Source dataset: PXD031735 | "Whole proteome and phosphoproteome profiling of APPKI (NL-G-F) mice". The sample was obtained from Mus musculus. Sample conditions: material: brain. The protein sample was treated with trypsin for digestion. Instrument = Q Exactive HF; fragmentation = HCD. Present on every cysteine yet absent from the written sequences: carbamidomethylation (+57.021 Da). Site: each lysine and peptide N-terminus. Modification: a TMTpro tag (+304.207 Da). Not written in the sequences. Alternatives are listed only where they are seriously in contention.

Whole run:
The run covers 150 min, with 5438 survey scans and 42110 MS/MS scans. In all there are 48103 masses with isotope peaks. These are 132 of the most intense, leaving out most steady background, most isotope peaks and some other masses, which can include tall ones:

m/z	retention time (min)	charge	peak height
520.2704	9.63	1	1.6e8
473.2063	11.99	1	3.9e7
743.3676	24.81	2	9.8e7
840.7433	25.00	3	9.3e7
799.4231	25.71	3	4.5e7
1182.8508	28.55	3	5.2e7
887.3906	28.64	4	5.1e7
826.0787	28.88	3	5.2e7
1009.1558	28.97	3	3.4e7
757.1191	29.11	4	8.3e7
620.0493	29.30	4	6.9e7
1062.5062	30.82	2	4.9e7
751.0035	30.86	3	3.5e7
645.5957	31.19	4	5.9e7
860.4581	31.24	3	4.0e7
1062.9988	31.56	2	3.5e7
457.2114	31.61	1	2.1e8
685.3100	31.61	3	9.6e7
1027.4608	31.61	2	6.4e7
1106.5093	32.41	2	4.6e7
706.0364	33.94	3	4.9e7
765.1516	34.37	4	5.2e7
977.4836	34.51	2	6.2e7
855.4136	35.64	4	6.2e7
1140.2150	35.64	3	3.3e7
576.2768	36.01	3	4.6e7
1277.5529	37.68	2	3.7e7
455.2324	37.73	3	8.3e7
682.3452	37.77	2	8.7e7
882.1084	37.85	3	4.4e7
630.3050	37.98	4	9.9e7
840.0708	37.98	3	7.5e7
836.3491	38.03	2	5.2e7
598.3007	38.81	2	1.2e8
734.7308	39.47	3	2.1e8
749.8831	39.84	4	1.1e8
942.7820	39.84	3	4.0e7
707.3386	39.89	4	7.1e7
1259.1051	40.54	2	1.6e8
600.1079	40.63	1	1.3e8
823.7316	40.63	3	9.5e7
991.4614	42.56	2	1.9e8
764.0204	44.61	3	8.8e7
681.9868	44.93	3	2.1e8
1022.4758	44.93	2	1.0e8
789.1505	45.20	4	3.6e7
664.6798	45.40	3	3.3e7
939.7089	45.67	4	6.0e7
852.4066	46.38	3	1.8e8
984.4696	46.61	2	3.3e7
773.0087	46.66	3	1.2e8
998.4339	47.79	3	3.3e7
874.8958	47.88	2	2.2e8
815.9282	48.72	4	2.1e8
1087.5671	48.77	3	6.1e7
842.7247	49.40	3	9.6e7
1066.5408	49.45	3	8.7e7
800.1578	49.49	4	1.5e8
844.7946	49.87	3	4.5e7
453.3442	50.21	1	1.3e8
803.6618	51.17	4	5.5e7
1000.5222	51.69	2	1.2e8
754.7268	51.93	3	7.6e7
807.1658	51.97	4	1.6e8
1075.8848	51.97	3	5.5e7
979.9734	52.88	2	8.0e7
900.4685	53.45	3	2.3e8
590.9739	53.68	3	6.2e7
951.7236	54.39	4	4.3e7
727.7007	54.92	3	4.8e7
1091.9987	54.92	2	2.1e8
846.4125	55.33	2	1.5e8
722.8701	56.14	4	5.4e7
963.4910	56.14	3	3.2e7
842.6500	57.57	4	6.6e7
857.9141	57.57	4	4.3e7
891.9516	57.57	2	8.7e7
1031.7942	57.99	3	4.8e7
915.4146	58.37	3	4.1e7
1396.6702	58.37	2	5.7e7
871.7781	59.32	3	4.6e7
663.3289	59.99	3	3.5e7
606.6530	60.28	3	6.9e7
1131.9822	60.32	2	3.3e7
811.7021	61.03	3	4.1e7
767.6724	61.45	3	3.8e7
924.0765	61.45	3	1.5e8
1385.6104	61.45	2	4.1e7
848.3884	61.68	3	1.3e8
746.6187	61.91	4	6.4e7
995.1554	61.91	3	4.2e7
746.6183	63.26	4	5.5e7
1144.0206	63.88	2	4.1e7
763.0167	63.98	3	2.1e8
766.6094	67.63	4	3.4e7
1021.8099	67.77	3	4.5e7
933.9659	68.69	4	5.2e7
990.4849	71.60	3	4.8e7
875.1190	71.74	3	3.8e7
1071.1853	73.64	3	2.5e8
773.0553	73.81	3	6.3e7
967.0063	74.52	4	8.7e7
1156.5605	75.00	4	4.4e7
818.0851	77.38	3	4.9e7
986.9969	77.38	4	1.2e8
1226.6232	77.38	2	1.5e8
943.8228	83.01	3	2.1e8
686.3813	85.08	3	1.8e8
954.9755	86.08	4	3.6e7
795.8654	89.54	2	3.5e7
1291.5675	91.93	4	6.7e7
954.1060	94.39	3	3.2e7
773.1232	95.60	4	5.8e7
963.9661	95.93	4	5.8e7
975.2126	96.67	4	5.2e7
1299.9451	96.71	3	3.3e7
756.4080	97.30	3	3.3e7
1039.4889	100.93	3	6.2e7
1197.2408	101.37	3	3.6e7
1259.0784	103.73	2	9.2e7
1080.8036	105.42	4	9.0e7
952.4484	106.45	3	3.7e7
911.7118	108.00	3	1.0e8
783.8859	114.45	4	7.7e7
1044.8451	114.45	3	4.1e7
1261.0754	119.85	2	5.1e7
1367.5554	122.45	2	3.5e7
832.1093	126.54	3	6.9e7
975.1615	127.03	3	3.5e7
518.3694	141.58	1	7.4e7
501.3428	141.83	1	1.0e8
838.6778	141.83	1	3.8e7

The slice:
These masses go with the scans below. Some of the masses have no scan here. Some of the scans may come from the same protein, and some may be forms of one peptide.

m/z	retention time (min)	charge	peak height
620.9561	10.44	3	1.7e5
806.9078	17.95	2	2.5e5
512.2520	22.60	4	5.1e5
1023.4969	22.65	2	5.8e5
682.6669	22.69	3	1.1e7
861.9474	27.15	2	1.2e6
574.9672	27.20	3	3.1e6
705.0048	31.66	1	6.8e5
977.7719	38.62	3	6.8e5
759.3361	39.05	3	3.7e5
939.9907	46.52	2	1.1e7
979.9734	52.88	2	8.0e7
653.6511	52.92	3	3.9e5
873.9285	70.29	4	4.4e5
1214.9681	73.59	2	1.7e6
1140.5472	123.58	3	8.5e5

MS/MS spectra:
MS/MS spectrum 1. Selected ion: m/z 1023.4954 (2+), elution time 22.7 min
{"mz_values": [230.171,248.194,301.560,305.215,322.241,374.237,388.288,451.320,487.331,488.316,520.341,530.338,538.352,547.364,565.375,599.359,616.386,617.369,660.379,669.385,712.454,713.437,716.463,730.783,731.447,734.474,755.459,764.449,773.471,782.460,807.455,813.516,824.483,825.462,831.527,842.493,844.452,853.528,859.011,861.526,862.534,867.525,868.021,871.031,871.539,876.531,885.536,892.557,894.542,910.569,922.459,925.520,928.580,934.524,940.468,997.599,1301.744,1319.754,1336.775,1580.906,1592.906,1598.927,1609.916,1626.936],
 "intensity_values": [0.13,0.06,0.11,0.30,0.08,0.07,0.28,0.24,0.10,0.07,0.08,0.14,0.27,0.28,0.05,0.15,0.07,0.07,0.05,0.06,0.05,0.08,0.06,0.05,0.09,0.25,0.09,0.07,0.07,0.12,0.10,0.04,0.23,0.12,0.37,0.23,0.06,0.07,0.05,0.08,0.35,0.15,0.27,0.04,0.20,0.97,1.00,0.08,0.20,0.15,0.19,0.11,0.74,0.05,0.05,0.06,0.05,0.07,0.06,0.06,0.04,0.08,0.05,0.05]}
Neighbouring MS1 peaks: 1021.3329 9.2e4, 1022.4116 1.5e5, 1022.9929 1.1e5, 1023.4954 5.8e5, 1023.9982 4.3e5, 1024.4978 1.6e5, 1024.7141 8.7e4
Matched peaks: {"y1": 451.32, "y2": 538.35, "y4": 734.47, "y5": 831.53, "y6": 928.58, "y2-18": 520.34, "y4-18": 716.46, "y5-18": 813.52, "y6-18": 910.57, "y7-98": 997.60, "b2-98": 530.34, "tag ion": 305.22}
Rank 1: S(ph)RS(ph)RS(ph)PPPVSK
Conf.: 0.90
Protein: Serine/arginine-rich splicing factor 2 (Srsf2, Q62093)

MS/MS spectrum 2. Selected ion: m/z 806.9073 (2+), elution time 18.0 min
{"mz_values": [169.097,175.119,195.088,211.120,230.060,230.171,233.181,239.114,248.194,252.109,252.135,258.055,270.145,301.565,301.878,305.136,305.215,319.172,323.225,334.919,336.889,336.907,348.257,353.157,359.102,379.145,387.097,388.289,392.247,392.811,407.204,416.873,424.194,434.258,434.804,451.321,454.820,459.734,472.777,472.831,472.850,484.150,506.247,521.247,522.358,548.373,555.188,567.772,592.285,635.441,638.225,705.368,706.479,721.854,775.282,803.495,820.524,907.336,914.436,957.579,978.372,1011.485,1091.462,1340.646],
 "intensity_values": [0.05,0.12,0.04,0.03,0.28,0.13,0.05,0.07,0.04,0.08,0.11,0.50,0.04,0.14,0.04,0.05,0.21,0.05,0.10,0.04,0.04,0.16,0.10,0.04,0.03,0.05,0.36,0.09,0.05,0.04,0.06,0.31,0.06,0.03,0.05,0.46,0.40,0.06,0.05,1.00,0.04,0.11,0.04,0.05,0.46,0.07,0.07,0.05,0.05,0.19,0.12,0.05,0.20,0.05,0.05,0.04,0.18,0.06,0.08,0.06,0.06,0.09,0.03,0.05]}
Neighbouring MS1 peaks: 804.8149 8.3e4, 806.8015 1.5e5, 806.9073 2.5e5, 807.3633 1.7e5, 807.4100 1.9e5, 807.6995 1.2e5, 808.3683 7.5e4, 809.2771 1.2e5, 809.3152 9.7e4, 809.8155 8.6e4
Matched peaks: {"y1": 451.32, "y2": 522.36, "y3": 635.44, "b1": 392.25, "b5": 978.37, "tag ion": 305.22}
Rank 1: SS(ph)HT(ph)TIAK
Conf.: 0.45
Alternative assignments: SSHT(ph)T(ph)IAK 0.30; SS(ph)HTT(ph)IAK 0.20
Positional isomers that this scan does not fully resolve.
Protein: Histone demethylase UTY (Uty, P79457)

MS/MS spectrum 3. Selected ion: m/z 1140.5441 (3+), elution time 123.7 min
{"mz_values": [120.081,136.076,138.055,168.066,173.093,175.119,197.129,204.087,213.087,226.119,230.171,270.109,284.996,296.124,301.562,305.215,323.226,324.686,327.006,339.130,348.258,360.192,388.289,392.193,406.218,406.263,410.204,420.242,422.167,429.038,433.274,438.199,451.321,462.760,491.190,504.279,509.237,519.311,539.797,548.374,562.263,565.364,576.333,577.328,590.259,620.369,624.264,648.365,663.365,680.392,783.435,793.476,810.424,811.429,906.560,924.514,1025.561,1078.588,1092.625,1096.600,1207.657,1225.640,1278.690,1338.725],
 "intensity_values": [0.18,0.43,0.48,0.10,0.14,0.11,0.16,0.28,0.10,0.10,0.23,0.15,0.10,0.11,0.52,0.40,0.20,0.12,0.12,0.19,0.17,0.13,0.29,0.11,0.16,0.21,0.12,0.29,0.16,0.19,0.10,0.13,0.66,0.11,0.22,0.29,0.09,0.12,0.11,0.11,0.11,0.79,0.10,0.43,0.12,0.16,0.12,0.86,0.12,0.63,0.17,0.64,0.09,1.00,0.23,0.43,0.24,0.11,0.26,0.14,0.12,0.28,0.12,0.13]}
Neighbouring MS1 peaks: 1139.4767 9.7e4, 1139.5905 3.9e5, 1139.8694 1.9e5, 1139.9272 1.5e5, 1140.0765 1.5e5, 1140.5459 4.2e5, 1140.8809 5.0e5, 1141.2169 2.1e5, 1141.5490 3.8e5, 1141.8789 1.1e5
Matched peaks: {"y1": 451.32, "y2": 565.36, "y3": 680.39, "y4": 793.48, "y5": 906.56, "y7": 1092.63, "y8": 1207.66, "y9": 1278.69, "b1": 406.26, "b3": 577.33, "b4": 648.37, "b5": 811.43, "b6": 924.51, "b7": 1025.56, "b8": 1096.60, "b9": 1225.64, "b10": 1338.73, "y3-17": 663.37, "b8-18": 1078.59, "a4": 620.37, "a5": 783.44, "TA internal": 173.09, "PD internal": 213.09, "PDG internal": 270.11, "immonium Y": 136.08, "tag ion": 305.22}
Rank 1: TGNAYLTAELST(ph)PDGS(ph)VADGEILDNK
Conf.: 0.40
Alternative assignments: TGNAYLTAELS(ph)T(ph)PDGSVADGEILDNK 0.40; TGNAYLTAELS(ph)TPDGS(ph)VADGEILDNK 0.15
Positional isomers that this scan does not fully resolve.
Protein: Tripartite motif-containing protein 2 (Trim2, Q9ESN6)

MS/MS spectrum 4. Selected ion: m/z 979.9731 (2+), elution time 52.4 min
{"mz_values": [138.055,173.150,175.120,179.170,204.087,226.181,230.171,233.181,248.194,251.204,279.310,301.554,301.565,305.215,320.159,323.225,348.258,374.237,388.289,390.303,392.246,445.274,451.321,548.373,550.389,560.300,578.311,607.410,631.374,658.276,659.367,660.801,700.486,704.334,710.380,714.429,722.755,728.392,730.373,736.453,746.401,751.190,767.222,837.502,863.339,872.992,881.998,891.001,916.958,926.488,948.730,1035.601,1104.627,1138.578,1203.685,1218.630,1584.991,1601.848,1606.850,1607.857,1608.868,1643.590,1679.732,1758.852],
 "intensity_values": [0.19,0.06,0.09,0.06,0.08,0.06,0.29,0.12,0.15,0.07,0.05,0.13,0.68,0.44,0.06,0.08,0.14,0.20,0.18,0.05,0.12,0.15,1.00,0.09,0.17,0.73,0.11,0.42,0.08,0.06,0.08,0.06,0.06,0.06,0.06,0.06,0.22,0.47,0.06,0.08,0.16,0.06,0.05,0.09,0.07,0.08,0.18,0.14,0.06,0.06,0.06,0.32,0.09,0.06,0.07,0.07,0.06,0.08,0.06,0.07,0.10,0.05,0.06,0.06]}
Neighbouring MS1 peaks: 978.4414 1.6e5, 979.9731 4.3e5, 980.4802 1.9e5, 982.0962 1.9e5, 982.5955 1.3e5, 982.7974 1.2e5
Matched peaks: {"y1": 451.32, "y2": 550.39, "y3": 607.41, "y4": 736.45, "y5": 837.50, "y7": 1035.60, "b3": 658.28, "y8-98": 1104.63, "y9-98": 1203.69, "b2-98": 445.27, "b3-98": 560.30, "b4-98": 659.37, "tag ion": 305.22}
Rank 1: S(ph)ADVS(ph)PTTEGVK
Conf.: 0.95
Alternative assignments: S(ph)ADVSPT(ph)TEGVK 0.05
Positional isomers that this scan does not fully resolve.
Protein: Tripartite motif-containing protein 2 (Trim2, Q9ESN6)

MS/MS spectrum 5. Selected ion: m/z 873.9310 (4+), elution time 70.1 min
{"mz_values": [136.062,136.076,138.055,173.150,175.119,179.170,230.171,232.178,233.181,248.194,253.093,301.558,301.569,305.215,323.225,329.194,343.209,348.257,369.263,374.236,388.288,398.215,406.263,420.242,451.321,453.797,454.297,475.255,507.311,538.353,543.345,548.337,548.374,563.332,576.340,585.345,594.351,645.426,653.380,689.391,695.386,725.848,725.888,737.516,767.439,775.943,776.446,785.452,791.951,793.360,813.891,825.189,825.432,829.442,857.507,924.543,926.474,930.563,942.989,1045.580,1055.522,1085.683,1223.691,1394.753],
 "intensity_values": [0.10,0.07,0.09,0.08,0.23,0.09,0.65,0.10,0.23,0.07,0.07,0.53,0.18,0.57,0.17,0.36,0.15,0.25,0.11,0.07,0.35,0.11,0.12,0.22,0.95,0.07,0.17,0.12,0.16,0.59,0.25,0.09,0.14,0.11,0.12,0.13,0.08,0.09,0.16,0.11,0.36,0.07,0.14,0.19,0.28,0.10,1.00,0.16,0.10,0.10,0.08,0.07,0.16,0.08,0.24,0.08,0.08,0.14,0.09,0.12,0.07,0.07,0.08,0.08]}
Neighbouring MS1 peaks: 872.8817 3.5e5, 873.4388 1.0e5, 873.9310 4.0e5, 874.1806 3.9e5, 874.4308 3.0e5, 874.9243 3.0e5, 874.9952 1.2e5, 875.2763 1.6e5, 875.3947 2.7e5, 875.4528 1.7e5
Matched peaks: {"y1": 451.32, "y2": 538.35, "y3": 653.38, "y4": 1085.68, "y4(2+)": 543.35, "b1": 737.52, "b1(2+)": 369.26, "y11-98(2+)": 942.99, "b3-98(2+)": 454.30, "b5-98(2+)": 585.35, "tag ion": 305.22}
Rank 1: KTS(ph)FDENDS(ph)EELEDKDSK
Conf.: 0.75
Alternative assignments: KT(ph)SFDENDS(ph)EELEDKDSK 0.15
Positional isomers that this scan does not fully resolve.
Protein: Eukaryotic translation initiation factor 5B (Eif5b, Q05D44)

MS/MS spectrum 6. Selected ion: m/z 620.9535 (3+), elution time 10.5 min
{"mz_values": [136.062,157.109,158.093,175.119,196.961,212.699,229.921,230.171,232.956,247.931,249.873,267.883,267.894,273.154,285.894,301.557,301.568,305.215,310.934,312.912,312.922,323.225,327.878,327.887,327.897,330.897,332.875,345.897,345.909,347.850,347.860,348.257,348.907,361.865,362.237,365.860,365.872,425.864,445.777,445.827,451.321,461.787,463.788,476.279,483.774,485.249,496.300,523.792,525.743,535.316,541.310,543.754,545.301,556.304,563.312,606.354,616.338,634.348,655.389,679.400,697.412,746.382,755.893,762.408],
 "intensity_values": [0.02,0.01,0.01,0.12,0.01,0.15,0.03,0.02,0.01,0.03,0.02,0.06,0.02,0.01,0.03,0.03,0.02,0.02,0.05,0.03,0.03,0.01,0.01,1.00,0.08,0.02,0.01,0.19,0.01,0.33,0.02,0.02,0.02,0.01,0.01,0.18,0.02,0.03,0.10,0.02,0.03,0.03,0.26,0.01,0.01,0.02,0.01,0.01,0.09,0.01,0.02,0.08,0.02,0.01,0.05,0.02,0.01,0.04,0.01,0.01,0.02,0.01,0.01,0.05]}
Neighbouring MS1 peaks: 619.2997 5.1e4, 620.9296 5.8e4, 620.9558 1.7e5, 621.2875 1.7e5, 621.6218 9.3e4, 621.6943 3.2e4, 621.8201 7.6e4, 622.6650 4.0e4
Matched peaks: {"y1": 175.12, "b1": 362.24, "b2": 476.28, "b3": 563.31, "b4": 634.35, "b5": 762.41, "y1-18": 157.11, "y1-17": 158.09, "y6-98": 697.41, "b3-18": 545.30, "b4-18": 616.34, "a3": 535.32, "a4": 606.35, "tag ion": 305.22}
Rank 1: GNSAQHS(ph)PSS(ph)LRR
Conf.: 0.50
Alternative assignments: GNSAQHS(ph)PS(ph)SLRR 0.40
Positional isomers that this scan does not fully resolve.
Protein: Endonuclease/exonuclease/phosphatase family domain-containing protein 1 (Eepd1, Q3TGW2)

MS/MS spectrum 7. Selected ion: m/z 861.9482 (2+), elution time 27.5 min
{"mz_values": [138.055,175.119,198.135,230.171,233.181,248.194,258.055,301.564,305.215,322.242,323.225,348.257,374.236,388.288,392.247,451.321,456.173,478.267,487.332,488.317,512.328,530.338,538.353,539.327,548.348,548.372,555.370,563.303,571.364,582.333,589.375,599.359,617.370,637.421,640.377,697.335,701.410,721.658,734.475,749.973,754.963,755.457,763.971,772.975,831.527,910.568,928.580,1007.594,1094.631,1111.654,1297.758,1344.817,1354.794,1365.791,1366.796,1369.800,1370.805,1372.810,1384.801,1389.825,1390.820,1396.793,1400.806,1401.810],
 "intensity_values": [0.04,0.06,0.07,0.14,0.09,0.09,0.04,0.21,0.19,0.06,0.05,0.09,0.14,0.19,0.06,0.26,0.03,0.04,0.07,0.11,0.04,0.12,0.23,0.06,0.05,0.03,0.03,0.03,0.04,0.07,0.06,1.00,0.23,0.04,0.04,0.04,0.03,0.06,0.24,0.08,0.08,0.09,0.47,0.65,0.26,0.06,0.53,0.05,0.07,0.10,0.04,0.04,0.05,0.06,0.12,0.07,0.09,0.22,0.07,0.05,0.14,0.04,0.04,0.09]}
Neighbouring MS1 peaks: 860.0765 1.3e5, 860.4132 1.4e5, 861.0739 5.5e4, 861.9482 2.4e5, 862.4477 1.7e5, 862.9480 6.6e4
Compared with scan 1, the neutral mass is about 323.09 Da lighter. The peaks in common include scan 1's y1, y2, y4, y5 and y6.
Matched peaks: {"y1": 451.32, "y2": 538.35, "y3": 637.42, "y4": 734.48, "y5": 831.53, "y6": 928.58, "y6-18": 910.57, "b2-98": 530.34, "b3-98": 697.34, "PPPVS internal": 478.27, "tag ion": 305.22}
Rank 1: S(ph)RS(ph)PPPVSK
Conf.: 0.99
Protein: Serine/arginine-rich splicing factor 2 (Srsf2, Q62093)

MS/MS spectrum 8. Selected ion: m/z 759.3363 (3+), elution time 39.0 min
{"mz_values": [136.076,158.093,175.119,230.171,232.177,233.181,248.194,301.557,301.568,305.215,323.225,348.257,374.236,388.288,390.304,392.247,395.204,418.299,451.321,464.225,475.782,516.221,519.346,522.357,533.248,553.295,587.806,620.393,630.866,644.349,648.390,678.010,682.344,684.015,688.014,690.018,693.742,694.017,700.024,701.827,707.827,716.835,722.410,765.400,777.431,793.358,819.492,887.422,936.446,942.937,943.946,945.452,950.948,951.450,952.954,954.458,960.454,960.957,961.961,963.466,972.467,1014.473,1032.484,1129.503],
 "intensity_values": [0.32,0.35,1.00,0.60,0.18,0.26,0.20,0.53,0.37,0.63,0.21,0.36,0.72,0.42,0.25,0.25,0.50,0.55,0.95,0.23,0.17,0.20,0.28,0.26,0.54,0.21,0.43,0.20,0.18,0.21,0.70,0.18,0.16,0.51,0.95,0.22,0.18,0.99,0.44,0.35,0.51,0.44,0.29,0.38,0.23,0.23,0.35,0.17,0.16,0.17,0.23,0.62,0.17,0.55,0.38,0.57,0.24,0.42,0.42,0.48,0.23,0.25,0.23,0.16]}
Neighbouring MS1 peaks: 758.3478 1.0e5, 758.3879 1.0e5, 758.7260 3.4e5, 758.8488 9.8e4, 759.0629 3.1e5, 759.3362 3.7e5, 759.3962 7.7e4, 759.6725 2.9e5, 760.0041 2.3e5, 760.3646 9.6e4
Matched peaks: {"y1": 175.12, "y3": 395.20, "b1": 418.30, "b2": 519.35, "b3": 648.39, "b4": 777.43, "b7(2+)": 553.30, "y1-17": 158.09, "y4-98": 464.23, "y7-98": 793.36, "b8-98(2+)": 587.81, "b9-98(2+)": 644.35, "b11-98(2+)": 765.40, "a1": 390.30, "a3": 620.39, "immonium Y": 136.08, "tag ion": 305.22}
Rank 1: LTEERDGS(ph)LNQSS(ph)GYR
Conf.: 0.95
Protein: Tyrosine-protein kinase Fyn (Fyn, P39688)

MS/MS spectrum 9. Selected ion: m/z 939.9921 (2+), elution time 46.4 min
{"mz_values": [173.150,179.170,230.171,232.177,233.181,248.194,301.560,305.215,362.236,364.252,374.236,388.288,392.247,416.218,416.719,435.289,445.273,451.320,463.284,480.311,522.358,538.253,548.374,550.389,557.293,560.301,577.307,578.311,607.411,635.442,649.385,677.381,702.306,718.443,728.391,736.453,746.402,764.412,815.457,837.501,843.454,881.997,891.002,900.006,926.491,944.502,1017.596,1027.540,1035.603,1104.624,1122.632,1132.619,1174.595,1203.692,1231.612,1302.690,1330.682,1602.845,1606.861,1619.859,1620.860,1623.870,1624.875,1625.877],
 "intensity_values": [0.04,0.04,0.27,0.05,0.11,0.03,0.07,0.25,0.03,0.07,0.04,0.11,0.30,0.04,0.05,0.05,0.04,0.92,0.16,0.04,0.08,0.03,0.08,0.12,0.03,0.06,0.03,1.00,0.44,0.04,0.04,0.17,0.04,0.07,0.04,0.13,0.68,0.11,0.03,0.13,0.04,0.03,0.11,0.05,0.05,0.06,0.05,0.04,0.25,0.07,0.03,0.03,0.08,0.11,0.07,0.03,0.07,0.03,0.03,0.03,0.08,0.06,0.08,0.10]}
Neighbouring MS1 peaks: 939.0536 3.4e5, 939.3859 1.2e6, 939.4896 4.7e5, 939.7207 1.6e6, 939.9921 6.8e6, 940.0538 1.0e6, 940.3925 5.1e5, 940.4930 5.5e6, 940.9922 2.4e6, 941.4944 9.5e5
Relative to scan 4, this peptide measures about 79.96 Da lighter. Shared peaks include that scan's y1, y2, y3, y4, y5 and y7. Shifted by that mass: scan 4's b3 to 578.31.
Matched peaks: {"y1": 451.32, "y2": 550.39, "y3": 607.41, "y4": 736.45, "y5": 837.50, "y7": 1035.60, "b1": 392.25, "b2": 463.28, "b3": 578.31, "b4": 677.38, "y4-18": 718.44, "y7-18": 1017.60, "y8-98": 1104.62, "y9-98": 1203.69, "b2-18": 445.27, "b3-18": 560.30, "b5-98": 746.40, "b6-98": 843.45, "b7-98": 944.50, "b9-98": 1174.60, "b10-98": 1231.61, "b11-98": 1330.68, "a1": 364.25, "a2": 435.29, "a4": 649.39, "parent-98(2+)": 891.00, "tag ion": 305.22}
Rank 1: SADVS(ph)PTTEGVK
Conf.: 0.98
Protein: Tripartite motif-containing protein 2 (Trim2, Q9ESN6)

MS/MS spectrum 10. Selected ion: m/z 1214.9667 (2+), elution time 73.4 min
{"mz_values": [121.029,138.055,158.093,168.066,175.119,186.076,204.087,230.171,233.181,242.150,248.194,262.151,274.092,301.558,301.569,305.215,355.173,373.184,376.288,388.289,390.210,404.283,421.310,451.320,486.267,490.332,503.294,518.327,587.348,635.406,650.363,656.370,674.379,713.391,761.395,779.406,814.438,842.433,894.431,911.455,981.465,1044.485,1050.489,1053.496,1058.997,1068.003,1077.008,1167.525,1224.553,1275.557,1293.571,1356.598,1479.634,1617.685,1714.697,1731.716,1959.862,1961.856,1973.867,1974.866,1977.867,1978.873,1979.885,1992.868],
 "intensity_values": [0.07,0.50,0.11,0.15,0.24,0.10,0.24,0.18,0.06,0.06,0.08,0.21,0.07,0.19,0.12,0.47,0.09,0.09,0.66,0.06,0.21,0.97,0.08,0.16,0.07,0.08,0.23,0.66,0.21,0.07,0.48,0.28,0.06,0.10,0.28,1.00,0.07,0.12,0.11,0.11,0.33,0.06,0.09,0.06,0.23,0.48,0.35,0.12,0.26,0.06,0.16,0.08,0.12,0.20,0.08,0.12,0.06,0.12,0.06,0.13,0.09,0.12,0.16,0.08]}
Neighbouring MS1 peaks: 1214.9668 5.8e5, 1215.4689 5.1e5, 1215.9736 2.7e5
Matched peaks: {"y1": 175.12, "y2": 262.15, "y3": 390.21, "y4": 503.29, "y5": 650.36, "y6": 779.41, "y7": 894.43, "y8": 981.47, "y10": 1167.53, "y11": 1224.55, "b1": 404.28, "b2": 518.33, "y1-17": 158.09, "y3-17": 373.18, "y4-17": 486.27, "y6-18": 761.40, "y12-98": 1293.57, "y14-98": 1479.63, "b3-98": 587.35, "a1": 376.29, "a2": 490.33, "LQ internal": 242.15, "tag ion": 305.22}
Rank 1: VNS(ph)S(ph)GES(ph)GGESDEFLQSR
Conf.: 0.98
Protein: Eukaryotic translation initiation factor 5B (Eif5b, Q05D44)

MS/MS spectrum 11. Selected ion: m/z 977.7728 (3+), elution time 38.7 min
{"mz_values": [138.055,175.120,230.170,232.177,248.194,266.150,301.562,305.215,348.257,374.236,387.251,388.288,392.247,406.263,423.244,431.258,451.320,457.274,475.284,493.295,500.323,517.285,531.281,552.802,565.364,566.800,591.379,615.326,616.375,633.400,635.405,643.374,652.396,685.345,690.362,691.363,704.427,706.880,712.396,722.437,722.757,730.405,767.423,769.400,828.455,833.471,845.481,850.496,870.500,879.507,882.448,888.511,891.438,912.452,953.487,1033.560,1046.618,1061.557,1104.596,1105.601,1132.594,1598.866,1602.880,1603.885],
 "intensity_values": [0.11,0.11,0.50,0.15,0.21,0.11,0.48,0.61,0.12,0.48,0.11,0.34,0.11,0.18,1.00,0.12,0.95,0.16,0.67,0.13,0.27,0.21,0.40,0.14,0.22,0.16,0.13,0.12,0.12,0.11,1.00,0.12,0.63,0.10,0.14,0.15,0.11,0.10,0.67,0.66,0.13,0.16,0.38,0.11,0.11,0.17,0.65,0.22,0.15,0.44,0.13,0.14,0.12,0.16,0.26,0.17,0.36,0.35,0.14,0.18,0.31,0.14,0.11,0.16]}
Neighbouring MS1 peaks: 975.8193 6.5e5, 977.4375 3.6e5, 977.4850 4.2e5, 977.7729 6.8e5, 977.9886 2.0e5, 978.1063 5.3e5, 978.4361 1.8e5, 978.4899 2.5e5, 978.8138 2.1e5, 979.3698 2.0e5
Matched peaks: {"y1": 451.32, "y2": 565.36, "b1": 406.26, "b3": 633.40, "b5": 845.48, "b5(2+)": 423.24, "b7": 1061.56, "b7(2+)": 531.28, "b8": 1132.59, "b8(2+)": 566.80, "b9(2+)": 615.33, "b3-17": 616.38, "b5-17": 828.46, "a7": 1033.56, "a8": 1104.60, "tag ion": 305.22, "a8 isotope": 1105.60}
Rank 1: TARPN(deam)SEAPLSGS(ph)EDADDS(ph)NK as its M+1 isotope
Conf.: 0.50
Protein: Eukaryotic translation initiation factor 5B (Eif5b, Q05D44), if the peptide is right

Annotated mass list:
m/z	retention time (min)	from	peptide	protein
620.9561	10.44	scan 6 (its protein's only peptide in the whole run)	GNSAQHS(ph)PSS(ph)LRR (site uncertain)	Eepd1 (rests on one peptide)
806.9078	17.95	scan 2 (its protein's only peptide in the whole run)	SS(ph)HT(ph)TIAK (site uncertain)	Uty (rests on one peptide)
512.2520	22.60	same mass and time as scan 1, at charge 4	S(ph)RS(ph)RS(ph)PPPVSK	Srsf2
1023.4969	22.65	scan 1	S(ph)RS(ph)RS(ph)PPPVSK	Srsf2
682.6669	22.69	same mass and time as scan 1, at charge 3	S(ph)RS(ph)RS(ph)PPPVSK	Srsf2
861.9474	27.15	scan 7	S(ph)RS(ph)PPPVSK	Srsf2
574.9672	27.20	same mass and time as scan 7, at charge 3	S(ph)RS(ph)PPPVSK	Srsf2
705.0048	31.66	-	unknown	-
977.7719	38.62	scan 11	TARPN(deam)SEAPLSGS(ph)EDADDS(ph)NK as its M+1 isotope (uncertain)	Eif5b, if the peptide is right
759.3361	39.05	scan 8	LTEERDGS(ph)LNQSS(ph)GYR	Fyn
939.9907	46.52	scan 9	SADVS(ph)PTTEGVK	Trim2
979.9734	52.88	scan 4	S(ph)ADVS(ph)PTTEGVK (site uncertain)	Trim2
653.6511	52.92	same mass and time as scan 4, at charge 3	S(ph)ADVS(ph)PTTEGVK (site uncertain)	Trim2
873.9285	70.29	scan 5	KTS(ph)FDENDS(ph)EELEDKDSK (site uncertain)	Eif5b
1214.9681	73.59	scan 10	VNS(ph)S(ph)GES(ph)GGESDEFLQSR	Eif5b
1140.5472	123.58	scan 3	TGNAYLTAELST(ph)PDGS(ph)VADGEILDNK (site uncertain)	Trim2

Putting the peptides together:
- Scans 1 and 7: 2 peptides of Serine/arginine-rich splicing factor 2 (Srsf2, Q62093). These scans cover residues 187-197 of its 221 residues.
- Scans 3, 4 and 9: 2 peptides of Tripartite motif-containing protein 2 (Trim2, Q9ESN6). These scans cover residues 360-385 and 424-435 of its 744 residues.
- Scans 5 and 10: 2 peptides of Eukaryotic translation initiation factor 5B (Eif5b, Q05D44). These scans cover residues 106-123 and 181-198 of its 1216 residues. Scan 11 may belong here too.